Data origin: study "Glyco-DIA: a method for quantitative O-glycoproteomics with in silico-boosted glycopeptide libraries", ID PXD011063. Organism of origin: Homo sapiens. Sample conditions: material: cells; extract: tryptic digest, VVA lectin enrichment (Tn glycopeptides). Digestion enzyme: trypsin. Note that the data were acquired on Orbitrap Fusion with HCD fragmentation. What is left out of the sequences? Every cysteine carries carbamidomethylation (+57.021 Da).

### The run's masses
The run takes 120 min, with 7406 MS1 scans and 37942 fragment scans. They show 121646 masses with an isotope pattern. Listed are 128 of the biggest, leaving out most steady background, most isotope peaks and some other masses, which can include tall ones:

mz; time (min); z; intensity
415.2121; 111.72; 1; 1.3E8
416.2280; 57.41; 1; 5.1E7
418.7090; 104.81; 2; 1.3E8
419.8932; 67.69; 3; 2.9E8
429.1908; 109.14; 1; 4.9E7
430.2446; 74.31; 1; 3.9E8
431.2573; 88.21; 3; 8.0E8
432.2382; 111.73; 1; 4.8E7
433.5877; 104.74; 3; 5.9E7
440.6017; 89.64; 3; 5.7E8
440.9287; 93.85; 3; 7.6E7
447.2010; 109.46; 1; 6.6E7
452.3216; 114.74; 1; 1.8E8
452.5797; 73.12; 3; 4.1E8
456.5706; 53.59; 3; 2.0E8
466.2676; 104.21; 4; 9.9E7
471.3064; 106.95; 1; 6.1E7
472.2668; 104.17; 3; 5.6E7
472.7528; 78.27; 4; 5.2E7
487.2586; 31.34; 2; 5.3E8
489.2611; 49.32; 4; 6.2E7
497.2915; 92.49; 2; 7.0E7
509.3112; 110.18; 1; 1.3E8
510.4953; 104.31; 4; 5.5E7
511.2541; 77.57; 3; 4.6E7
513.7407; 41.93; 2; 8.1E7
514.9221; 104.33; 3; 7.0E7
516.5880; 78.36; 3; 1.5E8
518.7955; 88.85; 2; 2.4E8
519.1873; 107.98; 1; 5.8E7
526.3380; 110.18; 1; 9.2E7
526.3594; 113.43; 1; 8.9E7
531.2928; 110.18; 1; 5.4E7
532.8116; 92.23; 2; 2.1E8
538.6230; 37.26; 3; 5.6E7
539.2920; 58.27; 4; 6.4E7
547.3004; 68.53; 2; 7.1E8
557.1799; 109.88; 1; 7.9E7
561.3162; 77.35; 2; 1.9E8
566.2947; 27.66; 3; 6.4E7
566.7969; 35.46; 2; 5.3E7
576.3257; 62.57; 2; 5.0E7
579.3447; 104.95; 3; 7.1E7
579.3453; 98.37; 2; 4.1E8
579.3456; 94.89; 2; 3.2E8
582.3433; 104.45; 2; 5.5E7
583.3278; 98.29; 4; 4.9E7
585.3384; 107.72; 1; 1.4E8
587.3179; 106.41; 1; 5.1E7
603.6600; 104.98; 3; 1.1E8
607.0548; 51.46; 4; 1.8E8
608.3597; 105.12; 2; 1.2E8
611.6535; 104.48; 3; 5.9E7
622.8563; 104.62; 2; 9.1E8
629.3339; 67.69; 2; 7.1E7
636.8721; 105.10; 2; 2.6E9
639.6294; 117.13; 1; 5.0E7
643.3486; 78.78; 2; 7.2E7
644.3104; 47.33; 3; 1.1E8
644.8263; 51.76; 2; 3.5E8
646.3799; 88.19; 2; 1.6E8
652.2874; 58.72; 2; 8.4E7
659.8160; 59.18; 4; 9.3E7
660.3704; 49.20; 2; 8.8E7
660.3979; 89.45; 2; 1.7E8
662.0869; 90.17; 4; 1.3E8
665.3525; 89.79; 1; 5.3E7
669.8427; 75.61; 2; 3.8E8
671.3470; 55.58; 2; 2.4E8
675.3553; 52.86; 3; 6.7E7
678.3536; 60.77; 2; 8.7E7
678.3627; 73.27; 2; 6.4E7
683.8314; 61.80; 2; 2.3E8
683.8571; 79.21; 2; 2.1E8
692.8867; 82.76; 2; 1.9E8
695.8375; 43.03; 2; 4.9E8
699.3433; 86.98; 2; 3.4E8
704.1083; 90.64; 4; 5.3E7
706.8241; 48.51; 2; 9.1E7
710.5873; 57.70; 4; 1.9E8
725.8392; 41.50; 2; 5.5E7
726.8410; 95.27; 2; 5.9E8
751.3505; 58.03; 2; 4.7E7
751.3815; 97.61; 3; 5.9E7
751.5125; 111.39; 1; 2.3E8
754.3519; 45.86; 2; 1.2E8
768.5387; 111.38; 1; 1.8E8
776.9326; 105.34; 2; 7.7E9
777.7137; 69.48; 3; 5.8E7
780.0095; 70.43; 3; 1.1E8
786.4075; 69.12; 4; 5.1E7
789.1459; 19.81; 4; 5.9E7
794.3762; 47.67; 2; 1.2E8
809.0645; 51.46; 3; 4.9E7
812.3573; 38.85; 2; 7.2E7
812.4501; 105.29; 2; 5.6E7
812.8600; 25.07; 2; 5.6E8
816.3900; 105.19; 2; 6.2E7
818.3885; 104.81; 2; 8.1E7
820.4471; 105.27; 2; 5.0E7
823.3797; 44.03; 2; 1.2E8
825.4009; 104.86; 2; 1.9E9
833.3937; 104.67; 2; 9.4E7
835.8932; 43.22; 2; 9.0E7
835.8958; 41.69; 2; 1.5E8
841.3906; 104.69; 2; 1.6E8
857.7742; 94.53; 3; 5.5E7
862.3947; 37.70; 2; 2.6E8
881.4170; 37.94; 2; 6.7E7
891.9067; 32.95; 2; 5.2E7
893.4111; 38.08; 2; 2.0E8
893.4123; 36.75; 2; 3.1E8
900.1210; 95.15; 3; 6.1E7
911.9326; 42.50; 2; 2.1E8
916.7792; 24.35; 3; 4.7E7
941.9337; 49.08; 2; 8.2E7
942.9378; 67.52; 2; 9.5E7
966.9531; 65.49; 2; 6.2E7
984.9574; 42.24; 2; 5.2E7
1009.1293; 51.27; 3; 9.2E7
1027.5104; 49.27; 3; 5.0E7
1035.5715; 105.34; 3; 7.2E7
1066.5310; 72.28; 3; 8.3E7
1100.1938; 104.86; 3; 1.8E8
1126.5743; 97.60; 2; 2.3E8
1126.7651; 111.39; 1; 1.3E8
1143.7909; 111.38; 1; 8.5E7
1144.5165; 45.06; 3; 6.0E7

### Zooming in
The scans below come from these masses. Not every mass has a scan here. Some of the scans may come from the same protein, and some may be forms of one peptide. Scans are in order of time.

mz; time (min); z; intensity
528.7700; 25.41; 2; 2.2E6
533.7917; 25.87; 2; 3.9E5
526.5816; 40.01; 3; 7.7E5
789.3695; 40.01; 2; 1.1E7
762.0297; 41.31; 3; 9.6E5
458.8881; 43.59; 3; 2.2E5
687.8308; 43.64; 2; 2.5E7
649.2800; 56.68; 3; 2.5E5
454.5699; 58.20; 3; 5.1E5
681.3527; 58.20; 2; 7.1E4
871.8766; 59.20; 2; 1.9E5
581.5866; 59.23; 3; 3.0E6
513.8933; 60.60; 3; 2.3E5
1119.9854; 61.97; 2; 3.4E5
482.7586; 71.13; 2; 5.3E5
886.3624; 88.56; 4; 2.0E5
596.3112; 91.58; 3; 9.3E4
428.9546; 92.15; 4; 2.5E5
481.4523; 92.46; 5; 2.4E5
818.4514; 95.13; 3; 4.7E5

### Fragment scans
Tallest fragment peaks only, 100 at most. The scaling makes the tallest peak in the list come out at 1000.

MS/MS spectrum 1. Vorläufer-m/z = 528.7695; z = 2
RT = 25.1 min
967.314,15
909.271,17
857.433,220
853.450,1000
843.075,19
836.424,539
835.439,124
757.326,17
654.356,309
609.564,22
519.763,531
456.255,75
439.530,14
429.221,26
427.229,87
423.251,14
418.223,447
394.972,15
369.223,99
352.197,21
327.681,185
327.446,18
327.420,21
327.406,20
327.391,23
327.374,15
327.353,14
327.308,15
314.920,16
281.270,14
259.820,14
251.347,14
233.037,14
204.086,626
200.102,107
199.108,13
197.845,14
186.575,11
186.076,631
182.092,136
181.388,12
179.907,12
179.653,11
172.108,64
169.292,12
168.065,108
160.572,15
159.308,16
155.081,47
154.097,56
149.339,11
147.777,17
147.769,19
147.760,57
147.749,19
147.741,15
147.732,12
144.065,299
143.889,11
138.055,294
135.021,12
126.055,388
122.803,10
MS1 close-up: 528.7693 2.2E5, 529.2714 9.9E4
Peak identities: Y0 at 853.450, ox HexNAc-H2O at 186.076, ox HexNAc at 204.086, y6 at 654.356, ox HexNAc fragment at 144.065, ox HexNAc fragment at 138.055, y6++ at 327.681, b2-H2O at 182.092, ox HexNAc-2H2O at 168.065, b2 at 200.102, y3 at 369.223, Y0++ at 427.229, y4 at 456.255, a2 at 172.108, y3-NH3 at 352.197, int. PT at 199.108
Proposed sequence: QAPTSPPR plus O-linked sugar of composition HexNAc1 (+203.079 Da), site not determined
Assignment confidence: probable
From: Immunoglobulin superfamily member 8 (IGSF8, Q969P0)

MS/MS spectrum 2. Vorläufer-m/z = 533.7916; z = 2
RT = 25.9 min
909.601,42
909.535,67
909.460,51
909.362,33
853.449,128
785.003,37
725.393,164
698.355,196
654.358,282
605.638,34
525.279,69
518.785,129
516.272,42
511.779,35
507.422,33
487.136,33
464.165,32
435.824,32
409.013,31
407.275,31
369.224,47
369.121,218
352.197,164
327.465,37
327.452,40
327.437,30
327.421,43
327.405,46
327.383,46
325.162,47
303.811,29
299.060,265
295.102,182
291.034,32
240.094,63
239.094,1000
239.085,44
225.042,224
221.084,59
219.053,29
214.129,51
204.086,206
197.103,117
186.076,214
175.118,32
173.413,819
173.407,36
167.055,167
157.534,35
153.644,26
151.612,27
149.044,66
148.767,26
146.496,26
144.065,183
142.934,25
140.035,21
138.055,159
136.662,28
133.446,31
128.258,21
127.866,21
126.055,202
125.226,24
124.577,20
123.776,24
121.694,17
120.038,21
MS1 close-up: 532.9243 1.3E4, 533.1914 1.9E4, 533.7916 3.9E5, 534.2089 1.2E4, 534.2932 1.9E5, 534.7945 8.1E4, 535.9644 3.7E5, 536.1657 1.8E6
Peak identities: y6 at 654.358, b7 at 698.355, y3-NH3 at 352.197, y7 at 725.393, y8 at 853.449, b2-NH3 at 197.103, parent-NH3++ at 525.279, b2 at 214.129, b3-NH3 at 325.162, y3 at 369.224, y1 at 175.118
Proposed sequence: GRQAPTSPPR
Assignment confidence: confident
From: Immunoglobulin superfamily member 8 (IGSF8, Q969P0)

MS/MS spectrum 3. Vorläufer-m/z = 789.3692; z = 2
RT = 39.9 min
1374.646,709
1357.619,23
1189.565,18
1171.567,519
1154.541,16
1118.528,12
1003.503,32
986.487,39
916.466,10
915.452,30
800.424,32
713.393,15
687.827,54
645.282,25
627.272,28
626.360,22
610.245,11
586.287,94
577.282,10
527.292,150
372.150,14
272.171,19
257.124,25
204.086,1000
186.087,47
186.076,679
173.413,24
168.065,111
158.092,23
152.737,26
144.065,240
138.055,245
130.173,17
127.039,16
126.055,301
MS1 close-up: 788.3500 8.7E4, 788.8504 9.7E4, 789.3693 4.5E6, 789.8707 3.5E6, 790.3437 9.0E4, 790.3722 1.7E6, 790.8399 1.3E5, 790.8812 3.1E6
Peak identities: ox HexNAc at 204.086, Y1 at 1374.646, ox HexNAc-H2O at 186.076, Y0 at 1171.567, ox HexNAc fragment at 138.055, ox HexNAc fragment at 144.065, y5 at 527.292, ox HexNAc-2H2O at 168.065, Y0++ at 586.287, Y1++ at 687.827, b2 at 186.087, y10 at 986.487, y8 at 800.424, y9 at 915.452, b7-H2O at 627.272, b7 at 645.282, b3 at 257.124, a2 at 158.092, y6 at 626.360, y2 at 272.171, y7 at 713.393, b4 at 372.150
Proposed sequence: NAADSSVPSAPR plus O-linked sugar of composition HexNAc2 (+406.159 Da), site not determined
Assignment confidence: probable
From: Kunitz-type protease inhibitor 2 (SPINT2, O43291)

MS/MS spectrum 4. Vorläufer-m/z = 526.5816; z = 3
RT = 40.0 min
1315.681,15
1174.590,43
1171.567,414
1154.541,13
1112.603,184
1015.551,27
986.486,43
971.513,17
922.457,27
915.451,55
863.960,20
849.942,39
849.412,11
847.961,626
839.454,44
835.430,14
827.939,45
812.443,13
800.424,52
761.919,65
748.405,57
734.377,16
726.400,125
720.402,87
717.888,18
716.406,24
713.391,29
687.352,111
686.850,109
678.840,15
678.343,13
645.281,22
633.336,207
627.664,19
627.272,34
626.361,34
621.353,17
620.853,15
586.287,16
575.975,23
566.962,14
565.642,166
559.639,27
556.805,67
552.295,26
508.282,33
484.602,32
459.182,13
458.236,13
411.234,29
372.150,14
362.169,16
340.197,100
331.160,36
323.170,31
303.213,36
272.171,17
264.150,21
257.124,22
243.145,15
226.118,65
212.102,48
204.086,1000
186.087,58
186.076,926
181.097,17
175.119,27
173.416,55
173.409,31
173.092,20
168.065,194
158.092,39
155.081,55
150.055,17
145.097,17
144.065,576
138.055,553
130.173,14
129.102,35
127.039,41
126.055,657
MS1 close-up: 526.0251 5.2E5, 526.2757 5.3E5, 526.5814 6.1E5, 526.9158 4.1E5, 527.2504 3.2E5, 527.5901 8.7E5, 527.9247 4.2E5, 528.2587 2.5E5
Peak identities: ox HexNAc at 204.086, ox HexNAc-H2O at 186.076, ox HexNAc fragment at 144.065, ox HexNAc fragment at 138.055, Y0 at 1171.567, ox HexNAc-2H2O at 168.065, b2 at 186.087, y9 at 915.451, y8 at 800.424, y10 at 986.486, a2 at 158.092, y6 at 626.361, b7-H2O at 627.272, y7 at 713.391, y1 at 175.119, b7 at 645.281, b3 at 257.124, y5++ at 264.150, y2 at 272.171, Y0++ at 586.287, b4 at 372.150, b5 at 459.182
Proposed sequence: NAADSSVPSAPR and O-linked sugar of composition HexNAc2 (+406.159 Da), position not fixed by the fragments
Assignment confidence: probable
From: Kunitz-type protease inhibitor 2 (SPINT2, O43291)

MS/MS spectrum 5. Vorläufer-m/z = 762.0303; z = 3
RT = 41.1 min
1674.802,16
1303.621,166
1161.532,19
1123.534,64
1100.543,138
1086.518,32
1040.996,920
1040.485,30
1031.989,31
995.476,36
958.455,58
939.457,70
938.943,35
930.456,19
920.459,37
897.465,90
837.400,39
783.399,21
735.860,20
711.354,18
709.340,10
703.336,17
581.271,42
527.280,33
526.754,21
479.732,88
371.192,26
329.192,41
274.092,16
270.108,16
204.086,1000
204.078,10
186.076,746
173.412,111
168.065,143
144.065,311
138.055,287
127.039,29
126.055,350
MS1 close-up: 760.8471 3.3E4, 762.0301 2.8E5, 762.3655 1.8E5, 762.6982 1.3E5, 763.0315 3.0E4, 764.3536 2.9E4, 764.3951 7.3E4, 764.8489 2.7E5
Peak identities: no assignments
Proposed sequence: none found

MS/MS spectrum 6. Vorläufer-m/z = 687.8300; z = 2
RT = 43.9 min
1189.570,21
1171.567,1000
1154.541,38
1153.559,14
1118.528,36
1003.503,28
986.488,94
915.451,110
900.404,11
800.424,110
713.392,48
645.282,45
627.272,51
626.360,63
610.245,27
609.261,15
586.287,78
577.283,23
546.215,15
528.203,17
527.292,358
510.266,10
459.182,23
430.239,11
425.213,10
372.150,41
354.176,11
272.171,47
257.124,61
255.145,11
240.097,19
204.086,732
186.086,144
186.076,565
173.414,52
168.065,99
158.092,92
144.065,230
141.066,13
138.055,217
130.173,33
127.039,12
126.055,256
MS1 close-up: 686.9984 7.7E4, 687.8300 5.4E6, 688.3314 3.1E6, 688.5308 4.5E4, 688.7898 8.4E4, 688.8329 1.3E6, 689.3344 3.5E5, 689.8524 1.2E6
Peak identities: Y0 at 1171.567, ox HexNAc at 204.086, ox HexNAc-H2O at 186.076, y5 at 527.292, ox HexNAc fragment at 144.065, ox HexNAc fragment at 138.055, b2 at 186.086, y9 at 915.451, y8 at 800.424, ox HexNAc-2H2O at 168.065, y10 at 986.488, a2 at 158.092, Y0++ at 586.287, y6 at 626.360, b3 at 257.124, b7-H2O at 627.272, y7 at 713.392, y2 at 272.171, b7 at 645.282, b4 at 372.150, b5 at 459.182, b3-NH3 at 240.097, b6-H2O at 528.203, b6 at 546.215, y2-NH3 at 255.145, y4 at 430.239, b10 at 900.404, y5-NH3 at 510.266
Proposed sequence: NAADSSVPSAPR, carrying O-linked sugar of composition HexNAc1 (+203.079 Da) at an undetermined site
Assignment confidence: probable
From: Kunitz-type protease inhibitor 2 (SPINT2, O43291)

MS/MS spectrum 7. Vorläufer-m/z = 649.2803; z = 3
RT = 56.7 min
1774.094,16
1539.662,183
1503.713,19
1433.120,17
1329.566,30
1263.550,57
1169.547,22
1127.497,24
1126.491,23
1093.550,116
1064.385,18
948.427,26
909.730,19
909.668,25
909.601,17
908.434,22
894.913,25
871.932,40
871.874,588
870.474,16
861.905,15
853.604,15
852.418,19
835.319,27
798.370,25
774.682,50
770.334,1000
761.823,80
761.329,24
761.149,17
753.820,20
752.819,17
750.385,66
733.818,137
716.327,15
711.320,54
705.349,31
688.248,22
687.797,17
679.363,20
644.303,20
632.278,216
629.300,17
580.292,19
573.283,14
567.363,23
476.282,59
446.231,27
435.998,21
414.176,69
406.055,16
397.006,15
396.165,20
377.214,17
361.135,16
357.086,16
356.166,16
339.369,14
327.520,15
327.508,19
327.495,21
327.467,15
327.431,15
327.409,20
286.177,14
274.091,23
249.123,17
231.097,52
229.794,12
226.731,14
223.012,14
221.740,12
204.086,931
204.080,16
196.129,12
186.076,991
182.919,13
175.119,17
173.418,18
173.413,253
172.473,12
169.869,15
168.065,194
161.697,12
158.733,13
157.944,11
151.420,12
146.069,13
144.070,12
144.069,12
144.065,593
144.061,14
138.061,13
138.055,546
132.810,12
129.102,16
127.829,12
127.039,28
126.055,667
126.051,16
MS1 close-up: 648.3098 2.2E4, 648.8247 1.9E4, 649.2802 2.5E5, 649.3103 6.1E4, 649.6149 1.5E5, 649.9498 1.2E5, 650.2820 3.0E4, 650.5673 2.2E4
Peak identities: Y0++ at 770.334, ox HexNAc-H2O at 186.076, ox HexNAc at 204.086, ox HexNAc fragment at 144.065, Y1++ at 871.874, ox HexNAc fragment at 138.055, y10++ at 632.278, ox HexNAc-2H2O at 168.065, Y0 at 1539.662, b3 at 414.176, y4 at 476.282, y10 at 1263.550, y6 at 705.349, b6 at 835.319, y9 isotope at 1127.497, y9 at 1126.491, b5 at 688.248, b3-H2O at 396.165, y7 at 852.418, b8 at 1064.385, y11-H2O++ at 687.797, y3 at 377.214, a2 at 249.123, y1 at 175.119
Proposed sequence: FEHCNFNDVTTR with O-linked sugar of composition HexNAc2 (+406.159 Da) (unlocalised)
Assignment confidence: probable
From: CD59 glycoprotein (CD59, P13987)

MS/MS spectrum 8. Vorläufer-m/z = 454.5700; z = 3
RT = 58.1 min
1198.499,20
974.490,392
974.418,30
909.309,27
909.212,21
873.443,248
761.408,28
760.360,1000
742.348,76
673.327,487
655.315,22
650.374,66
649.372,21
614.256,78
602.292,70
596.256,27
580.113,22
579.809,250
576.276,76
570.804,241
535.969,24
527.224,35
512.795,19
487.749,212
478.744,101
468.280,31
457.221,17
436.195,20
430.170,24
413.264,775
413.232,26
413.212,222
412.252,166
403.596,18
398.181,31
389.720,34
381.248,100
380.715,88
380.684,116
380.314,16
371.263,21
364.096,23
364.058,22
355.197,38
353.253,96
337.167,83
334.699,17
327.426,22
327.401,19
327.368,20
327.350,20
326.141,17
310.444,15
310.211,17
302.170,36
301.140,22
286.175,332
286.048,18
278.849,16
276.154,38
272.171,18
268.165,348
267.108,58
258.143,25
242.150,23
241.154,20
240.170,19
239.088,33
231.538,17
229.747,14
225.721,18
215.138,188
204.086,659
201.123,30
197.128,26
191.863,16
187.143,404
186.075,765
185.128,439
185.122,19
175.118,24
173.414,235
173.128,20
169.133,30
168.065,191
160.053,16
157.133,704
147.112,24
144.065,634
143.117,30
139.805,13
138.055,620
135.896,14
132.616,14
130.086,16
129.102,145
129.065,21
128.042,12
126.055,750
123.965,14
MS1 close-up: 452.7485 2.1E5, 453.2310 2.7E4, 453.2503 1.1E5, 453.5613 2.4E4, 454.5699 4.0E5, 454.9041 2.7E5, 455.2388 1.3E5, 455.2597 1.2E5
Peak identities: y6 at 760.360, ox HexNAc-H2O at 186.075, a2 at 157.133, ox HexNAc at 204.086, ox HexNAc fragment at 144.065, ox HexNAc fragment at 138.055, y5 at 673.327, b2 at 185.128, int. LT-CO at 187.143, y8 at 974.490, b3-H2O at 268.165, b3 at 286.175, Y0++ at 579.809, y7 at 873.443, y3 at 413.212, y8++ at 487.749, ox HexNAc-2H2O at 168.065, int. LT at 215.138, y1-H2O at 129.102, y6++ at 380.684, y8-H2O++ at 478.744, b4-H2O at 381.248, y5++ at 337.167, y4 at 576.276, y6-H2O at 742.348, int. HE at 267.108, y2 at 276.154, int. TIS at 302.170, int. PYHE at 527.224, b5-H2O at 468.280, int. PYH at 398.181, int. IS at 201.123, int. LT-H2O at 197.128, y2-H2O at 258.143, y1 at 147.112, int. YHE at 430.170, y5-H2O at 655.315, int. IS-CO at 173.128, y1-NH3 at 130.086
Proposed sequence: ALTISPYHEK plus O-linked sugar of composition HexNAc1 (+203.079 Da), site not determined
Assignment confidence: probable
From: Protein adenylyltransferase FICD (FICD, Q9BVA6)

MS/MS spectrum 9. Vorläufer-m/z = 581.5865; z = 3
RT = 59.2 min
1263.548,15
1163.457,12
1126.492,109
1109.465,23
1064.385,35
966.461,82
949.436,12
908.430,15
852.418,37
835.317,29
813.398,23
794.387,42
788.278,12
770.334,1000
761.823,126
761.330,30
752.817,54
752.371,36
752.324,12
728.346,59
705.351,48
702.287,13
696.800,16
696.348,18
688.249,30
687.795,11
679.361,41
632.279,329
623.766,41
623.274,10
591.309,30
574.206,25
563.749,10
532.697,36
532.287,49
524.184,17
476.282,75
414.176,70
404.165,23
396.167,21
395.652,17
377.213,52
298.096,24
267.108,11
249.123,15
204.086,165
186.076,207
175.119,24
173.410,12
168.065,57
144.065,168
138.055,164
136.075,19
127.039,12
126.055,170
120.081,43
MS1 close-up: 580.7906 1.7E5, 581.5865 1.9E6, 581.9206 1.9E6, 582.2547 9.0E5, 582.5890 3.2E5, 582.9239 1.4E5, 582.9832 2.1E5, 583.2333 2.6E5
Peak identities: Y0++ at 770.334, y10++ at 632.279, ox HexNAc-H2O at 186.076, ox HexNAc fragment at 144.065, ox HexNAc at 204.086, ox HexNAc fragment at 138.055, y9 at 1126.492, y8 at 966.461, y4 at 476.282, b3 at 414.176, ox HexNAc-2H2O at 168.065, y3 at 377.213, y6 at 705.351, immonium F at 120.081, y10-NH3++ at 623.766, y7 at 852.418, b8++ at 532.697, b8 at 1064.385, b5 at 688.249, y5 at 591.309, b6 at 835.317, b4 at 574.206, y1 at 175.119, int. HC at 298.096, y9-NH3 at 1109.465, b3-H2O at 396.167, b8-NH3++ at 524.184, y11++ at 696.800, a2 at 249.123, y10 at 1263.548, b9 at 1163.457, y8-NH3 at 949.436, y11-H2O++ at 687.795, int. EH at 267.108, y10-H2O++ at 623.274, y9++ at 563.749
Proposed sequence: FEHCNFNDVTTR plus O-linked sugar of composition HexNAc1 (+203.079 Da), site not determined
Assignment confidence: probable
From: CD59 glycoprotein (CD59, P13987)

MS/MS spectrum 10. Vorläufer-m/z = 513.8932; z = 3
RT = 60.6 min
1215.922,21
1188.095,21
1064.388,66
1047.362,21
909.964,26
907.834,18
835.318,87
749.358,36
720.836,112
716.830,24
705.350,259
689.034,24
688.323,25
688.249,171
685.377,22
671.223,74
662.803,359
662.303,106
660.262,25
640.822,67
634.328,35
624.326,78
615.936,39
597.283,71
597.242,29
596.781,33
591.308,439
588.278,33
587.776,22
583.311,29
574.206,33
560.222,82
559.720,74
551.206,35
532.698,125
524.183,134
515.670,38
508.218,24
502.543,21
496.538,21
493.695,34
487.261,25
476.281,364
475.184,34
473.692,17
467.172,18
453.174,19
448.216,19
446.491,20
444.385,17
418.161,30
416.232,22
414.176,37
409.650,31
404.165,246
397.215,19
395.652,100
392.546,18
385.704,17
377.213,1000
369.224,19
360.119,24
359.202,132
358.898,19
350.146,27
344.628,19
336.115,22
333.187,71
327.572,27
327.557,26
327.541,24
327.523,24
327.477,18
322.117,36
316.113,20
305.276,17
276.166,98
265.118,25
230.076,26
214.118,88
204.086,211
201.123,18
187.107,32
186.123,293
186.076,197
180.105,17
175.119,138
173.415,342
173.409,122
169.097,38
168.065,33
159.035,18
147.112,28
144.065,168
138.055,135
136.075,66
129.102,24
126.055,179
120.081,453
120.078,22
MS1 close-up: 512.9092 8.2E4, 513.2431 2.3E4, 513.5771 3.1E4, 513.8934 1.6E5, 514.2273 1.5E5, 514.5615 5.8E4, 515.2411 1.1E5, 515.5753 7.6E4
Peak identities: y3 at 377.213, immonium F at 120.081, y5 at 591.308, y4 at 476.281, y6 at 705.350, b5 at 688.249, y1 at 175.119, b8-NH3++ at 524.183, y3-H2O at 359.202, b8++ at 532.698, y2 at 276.166, b6 at 835.318, b5-NH3 at 671.223, b8 at 1064.388, b3 at 414.176, b7++ at 475.184, b4 at 574.206, b6-NH3++ at 409.650, b6++ at 418.161, int. ND at 230.076, y6-NH3 at 688.323, parent-NH3+++ at 508.218, b5-NH3++ at 336.115, b8-NH3 at 1047.362, b5++ at 344.628, int. VT at 201.123, y3-H2O++ at 180.105
Proposed sequence: FEHCNFNDVTTR
Assignment confidence: confident
From: CD59 glycoprotein (CD59, P13987)
Likely interfering peptide: NVMEEGKDFQPSR [z=3] - b2 at 214.118, y4 at 487.261, y5 at 634.328, b6 at 660.262, y6 at 749.358

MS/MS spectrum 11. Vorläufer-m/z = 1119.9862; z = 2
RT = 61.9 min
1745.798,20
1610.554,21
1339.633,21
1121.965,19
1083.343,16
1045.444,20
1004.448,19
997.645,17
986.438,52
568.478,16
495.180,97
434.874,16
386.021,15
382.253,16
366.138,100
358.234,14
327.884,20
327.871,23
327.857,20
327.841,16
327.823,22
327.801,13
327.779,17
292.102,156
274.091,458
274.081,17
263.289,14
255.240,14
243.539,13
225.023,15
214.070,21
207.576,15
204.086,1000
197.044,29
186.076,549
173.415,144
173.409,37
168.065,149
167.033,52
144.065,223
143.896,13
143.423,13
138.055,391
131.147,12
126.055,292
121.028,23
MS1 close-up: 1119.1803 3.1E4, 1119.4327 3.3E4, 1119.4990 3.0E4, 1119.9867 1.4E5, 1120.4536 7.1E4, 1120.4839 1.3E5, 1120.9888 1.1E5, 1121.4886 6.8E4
Peak identities: no assignments
Proposed sequence: none found

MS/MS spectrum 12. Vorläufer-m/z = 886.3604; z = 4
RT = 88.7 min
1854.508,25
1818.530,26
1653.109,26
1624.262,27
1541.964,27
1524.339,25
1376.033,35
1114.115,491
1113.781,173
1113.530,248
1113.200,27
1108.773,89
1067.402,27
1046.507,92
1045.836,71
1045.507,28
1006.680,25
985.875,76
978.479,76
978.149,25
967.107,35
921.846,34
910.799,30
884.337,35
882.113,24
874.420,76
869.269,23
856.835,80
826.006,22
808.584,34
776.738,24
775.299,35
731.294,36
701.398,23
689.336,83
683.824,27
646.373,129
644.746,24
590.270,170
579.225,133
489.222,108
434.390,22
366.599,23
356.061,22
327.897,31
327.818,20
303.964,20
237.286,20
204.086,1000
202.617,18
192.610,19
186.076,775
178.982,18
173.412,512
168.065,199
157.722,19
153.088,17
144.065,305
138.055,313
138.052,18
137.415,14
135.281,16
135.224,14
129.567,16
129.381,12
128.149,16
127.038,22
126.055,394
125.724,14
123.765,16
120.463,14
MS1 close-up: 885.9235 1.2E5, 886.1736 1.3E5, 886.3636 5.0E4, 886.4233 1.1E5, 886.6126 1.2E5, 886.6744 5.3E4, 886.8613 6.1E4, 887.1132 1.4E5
Peak identities: ox HexNAc at 204.086, ox HexNAc-H2O at 186.076, Y0+++ isotope at 1114.115, ox HexNAc fragment at 138.055, ox HexNAc fragment at 144.065, ox HexNAc-2H2O at 168.065, Y0+++ at 1113.781, y5 at 590.270, b10++ at 579.225, y4 at 489.222, y10 at 1046.507, y6 at 689.336, b14++ at 856.835, y8 at 874.420, b16++ at 985.875, b6 at 731.294, b22+++ at 884.337, b13++ at 775.299, b17++ at 1067.402, b11++ at 644.746
Proposed sequence: RQDSEDHSSDMFNYEEYCTANAVTGPCR plus O-linked sugar of composition HexNAc1 (+203.079 Da), site not determined
Assignment confidence: probable
From: Kunitz-type protease inhibitor 2 (SPINT2, O43291)

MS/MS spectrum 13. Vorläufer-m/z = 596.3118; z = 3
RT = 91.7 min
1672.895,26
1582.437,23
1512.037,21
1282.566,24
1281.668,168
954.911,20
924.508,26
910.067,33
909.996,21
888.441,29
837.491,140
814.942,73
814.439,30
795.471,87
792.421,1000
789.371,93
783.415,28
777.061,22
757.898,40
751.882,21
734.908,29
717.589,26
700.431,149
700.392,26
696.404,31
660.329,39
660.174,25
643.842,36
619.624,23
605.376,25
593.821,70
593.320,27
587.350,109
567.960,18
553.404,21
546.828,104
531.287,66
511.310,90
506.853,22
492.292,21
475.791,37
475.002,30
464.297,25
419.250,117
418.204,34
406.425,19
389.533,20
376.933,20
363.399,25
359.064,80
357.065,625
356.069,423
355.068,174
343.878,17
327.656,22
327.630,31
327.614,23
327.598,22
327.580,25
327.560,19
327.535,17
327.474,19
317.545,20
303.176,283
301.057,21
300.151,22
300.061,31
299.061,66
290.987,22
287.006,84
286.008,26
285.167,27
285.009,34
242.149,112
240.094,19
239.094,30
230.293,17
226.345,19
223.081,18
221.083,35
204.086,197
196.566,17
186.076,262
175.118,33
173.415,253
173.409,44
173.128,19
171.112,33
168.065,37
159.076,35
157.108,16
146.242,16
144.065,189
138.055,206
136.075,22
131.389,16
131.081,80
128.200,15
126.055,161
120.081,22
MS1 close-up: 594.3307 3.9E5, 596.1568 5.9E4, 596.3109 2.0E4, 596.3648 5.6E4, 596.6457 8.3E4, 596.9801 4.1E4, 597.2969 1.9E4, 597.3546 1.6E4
Peak identities: Y0++ at 792.421, y2 at 303.176, ox HexNAc-H2O at 186.076, ox HexNAc fragment at 138.055, ox HexNAc at 204.086, ox HexNAc fragment at 144.065, b11 at 1281.668, y6 at 789.371, b7 at 795.471, y4 at 531.287, y5 at 660.329, ox HexNAc-2H2O at 168.065, y3 at 418.204, y1 at 175.118, b6 at 696.404, y12++ at 734.908, y7 at 888.441, y2-H2O at 285.167, b8 at 924.508, y1-H2O at 157.108
Proposed sequence: DRT[+203.0794]LPLVEEIDQR
Assignment confidence: probable
From: Protein adenylyltransferase FICD (FICD, Q9BVA6)

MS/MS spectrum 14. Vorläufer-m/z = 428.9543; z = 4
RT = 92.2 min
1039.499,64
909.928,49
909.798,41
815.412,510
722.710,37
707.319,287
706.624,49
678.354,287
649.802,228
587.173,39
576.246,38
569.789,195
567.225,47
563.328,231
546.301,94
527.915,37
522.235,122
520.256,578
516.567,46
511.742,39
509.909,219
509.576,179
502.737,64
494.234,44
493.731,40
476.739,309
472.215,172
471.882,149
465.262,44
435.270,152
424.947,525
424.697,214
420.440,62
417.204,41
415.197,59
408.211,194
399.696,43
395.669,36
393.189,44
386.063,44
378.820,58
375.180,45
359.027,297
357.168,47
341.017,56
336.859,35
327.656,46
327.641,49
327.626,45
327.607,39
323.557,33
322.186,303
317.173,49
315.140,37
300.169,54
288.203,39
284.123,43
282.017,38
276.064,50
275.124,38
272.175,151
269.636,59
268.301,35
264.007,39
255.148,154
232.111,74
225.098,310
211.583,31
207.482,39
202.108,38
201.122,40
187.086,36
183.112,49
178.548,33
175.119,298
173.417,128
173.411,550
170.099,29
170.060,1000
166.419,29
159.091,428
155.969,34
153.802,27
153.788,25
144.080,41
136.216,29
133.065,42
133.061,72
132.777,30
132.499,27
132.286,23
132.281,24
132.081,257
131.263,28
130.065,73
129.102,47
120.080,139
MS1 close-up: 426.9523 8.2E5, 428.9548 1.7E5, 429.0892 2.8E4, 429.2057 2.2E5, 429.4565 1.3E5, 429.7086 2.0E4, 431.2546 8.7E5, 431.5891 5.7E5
Peak identities: y8++ at 520.256, y6 at 815.412, immonium W at 159.091, int. SH at 225.098, y7++ at 476.739, y2 at 322.186, y1 at 175.119, y5 at 678.354, y11++ at 707.319, y4 at 563.328, y10++ at 649.802, y12+++ isotope at 509.909, parent-NH3++++ at 424.697, y9++ at 569.789, y6++ at 408.211, y12+++ at 509.576, y11+++ isotope at 472.215, y3 at 435.270, a2 at 272.175, y11+++ at 471.882, immonium F at 120.080, y4-NH3 at 546.301, y8 at 1039.499, b3 at 415.197, b2 at 300.169, int. DC at 276.064, int. HDQL at 494.234, y6-NH3++ at 399.696, y8-NH3++ at 511.742, int. HH at 275.124
Proposed sequence: WLDCVSHHDQLFR
Assignment confidence: confident
From: 1-phosphatidylinositol 3-phosphate 5-kinase (PIKFYVE, Q9Y2I7)

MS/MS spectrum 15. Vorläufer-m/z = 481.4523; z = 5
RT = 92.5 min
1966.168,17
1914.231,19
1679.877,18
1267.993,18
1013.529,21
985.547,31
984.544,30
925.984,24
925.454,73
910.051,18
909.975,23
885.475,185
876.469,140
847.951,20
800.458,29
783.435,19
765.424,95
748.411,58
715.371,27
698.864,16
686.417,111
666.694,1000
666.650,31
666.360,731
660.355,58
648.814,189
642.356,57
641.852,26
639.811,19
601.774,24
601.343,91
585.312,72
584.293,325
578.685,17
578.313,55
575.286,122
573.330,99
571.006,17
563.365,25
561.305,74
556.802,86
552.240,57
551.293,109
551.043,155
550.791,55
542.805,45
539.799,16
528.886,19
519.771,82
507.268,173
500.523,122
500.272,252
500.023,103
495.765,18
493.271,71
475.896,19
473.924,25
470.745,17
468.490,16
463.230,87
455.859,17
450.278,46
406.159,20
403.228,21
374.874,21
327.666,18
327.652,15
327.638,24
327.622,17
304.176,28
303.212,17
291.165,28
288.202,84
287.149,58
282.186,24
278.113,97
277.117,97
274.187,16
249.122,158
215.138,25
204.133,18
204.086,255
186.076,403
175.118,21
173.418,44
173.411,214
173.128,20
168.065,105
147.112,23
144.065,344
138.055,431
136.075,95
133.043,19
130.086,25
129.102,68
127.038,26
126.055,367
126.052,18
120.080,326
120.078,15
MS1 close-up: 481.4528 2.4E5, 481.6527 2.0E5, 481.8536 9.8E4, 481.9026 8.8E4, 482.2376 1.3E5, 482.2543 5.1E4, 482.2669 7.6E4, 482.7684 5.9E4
Peak identities: Y0+++ isotope at 666.694, Y0+++ at 666.360, ox HexNAc fragment at 138.055, ox HexNAc-H2O at 186.076, ox HexNAc fragment at 144.065, immonium F at 120.080, ox HexNAc at 204.086, y9 at 885.475, b8++ at 507.268, b7 at 876.469, ox HexNAc-2H2O at 168.065, Y0++++ at 500.023, b5 at 601.343, b9++ at 556.802, y11++ at 561.305, b10++ at 585.312, y1-H2O at 129.102, b2-NH3 at 287.149, b6 at 748.411, Y1++++ at 550.791, y6 at 578.313, y10 isotope at 985.547, y10 at 984.544, y3 at 291.165, b2 at 304.176, y7 at 715.371, b11++ at 641.852, y1-NH3 at 130.086, b12+++ at 473.924, b17++ at 925.984, y1 at 147.112, b8 at 1013.529, y2 at 204.133, y13++ at 698.864
Proposed sequence: FRPSLFQHVGLHSSLSGK with O-linked sugar of composition HexNAc2 (+406.159 Da); the site is not settled
Assignment confidence: probable
From: Alpha-1,3-mannosyl-glycoprotein 4-beta-N-acetylglucosaminyltransferase A (MGAT4A, Q9UM21)

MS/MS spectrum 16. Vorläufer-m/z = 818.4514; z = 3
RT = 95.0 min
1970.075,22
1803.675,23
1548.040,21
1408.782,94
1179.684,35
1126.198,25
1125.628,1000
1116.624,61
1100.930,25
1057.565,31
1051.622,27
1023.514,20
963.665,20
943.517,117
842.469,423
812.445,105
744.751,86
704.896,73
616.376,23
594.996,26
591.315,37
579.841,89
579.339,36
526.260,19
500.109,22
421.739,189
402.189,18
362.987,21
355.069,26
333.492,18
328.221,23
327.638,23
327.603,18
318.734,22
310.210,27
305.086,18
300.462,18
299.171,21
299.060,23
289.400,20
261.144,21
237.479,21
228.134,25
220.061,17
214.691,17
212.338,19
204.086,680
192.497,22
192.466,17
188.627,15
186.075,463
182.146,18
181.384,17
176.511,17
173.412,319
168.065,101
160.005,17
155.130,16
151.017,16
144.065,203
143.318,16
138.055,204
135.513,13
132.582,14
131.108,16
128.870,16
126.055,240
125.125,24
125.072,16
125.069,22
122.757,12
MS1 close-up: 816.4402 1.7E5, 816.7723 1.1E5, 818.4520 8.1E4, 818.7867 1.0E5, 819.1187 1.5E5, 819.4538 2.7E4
Peak identities: no assignments
Proposed sequence: unassigned

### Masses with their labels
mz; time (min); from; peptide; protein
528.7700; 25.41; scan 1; QAPTSPPR with O-linked sugar of composition HexNAc1 (+203.079 Da); the site is not settled; IGSF8
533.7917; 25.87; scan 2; GRQAPTSPPR; IGSF8
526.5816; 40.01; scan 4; NAADSSVPSAPR plus O-linked sugar of composition HexNAc2 (+406.159 Da), site not determined; SPINT2
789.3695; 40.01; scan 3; NAADSSVPSAPR with O-linked sugar of composition HexNAc2 (+406.159 Da) (unlocalised); SPINT2
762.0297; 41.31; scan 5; not assigned; -
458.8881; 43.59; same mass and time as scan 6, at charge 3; NAADSSVPSAPR with O-linked sugar of composition HexNAc1 (+203.079 Da); the site is not settled; SPINT2
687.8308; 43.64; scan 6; NAADSSVPSAPR with O-linked sugar of composition HexNAc1 (+203.079 Da) (unlocalised); SPINT2
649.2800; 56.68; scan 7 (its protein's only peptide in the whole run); FEHCNFNDVTTR, carrying O-linked sugar of composition HexNAc2 (+406.159 Da) at an undetermined site; CD59 (rests on one peptide)
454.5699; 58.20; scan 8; ALTISPYHEK with O-linked sugar of composition HexNAc1 (+203.079 Da) (unlocalised); FICD
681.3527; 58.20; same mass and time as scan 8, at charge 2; ALTISPYHEK with O-linked sugar of composition HexNAc1 (+203.079 Da) (unlocalised); FICD
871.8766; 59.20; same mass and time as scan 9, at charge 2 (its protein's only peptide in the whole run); FEHCNFNDVTTR + O-linked sugar of composition HexNAc1 (+203.079 Da) (site open); CD59 (rests on one peptide)
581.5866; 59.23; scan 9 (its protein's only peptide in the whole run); FEHCNFNDVTTR, carrying O-linked sugar of composition HexNAc1 (+203.079 Da) at an undetermined site; CD59 (rests on one peptide)
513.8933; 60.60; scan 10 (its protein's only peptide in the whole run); FEHCNFNDVTTR; CD59 (rests on one peptide)
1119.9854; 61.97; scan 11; not assigned; -
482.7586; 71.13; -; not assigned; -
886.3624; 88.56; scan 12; RQDSEDHSSDMFNYEEYCTANAVTGPCR plus O-linked sugar of composition HexNAc1 (+203.079 Da), site not determined; SPINT2
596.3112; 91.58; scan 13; DRT[+203.0794]LPLVEEIDQR; FICD
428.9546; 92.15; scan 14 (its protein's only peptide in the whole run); WLDCVSHHDQLFR; PIKFYVE (rests on one peptide)
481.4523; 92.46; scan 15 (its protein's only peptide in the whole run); FRPSLFQHVGLHSSLSGK, carrying O-linked sugar of composition HexNAc2 (+406.159 Da) at an undetermined site; MGAT4A (rests on one peptide)
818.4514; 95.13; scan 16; not assigned; -

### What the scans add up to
- Scans 1 and 2: 2 peptides of Immunoglobulin superfamily member 8 (IGSF8, Q969P0). These scans cover residues 164-173 of its 613 residues.
- Scans 3, 4, 6 and 12: 2 peptides of Kunitz-type protease inhibitor 2 (SPINT2, O43291). These scans cover residues 104-143 of its 252 residues.
- Scans 8 and 13: 2 peptides of Protein adenylyltransferase FICD (FICD, Q9BVA6). These scans cover residues 166-175 and 181-193 of its 458 residues.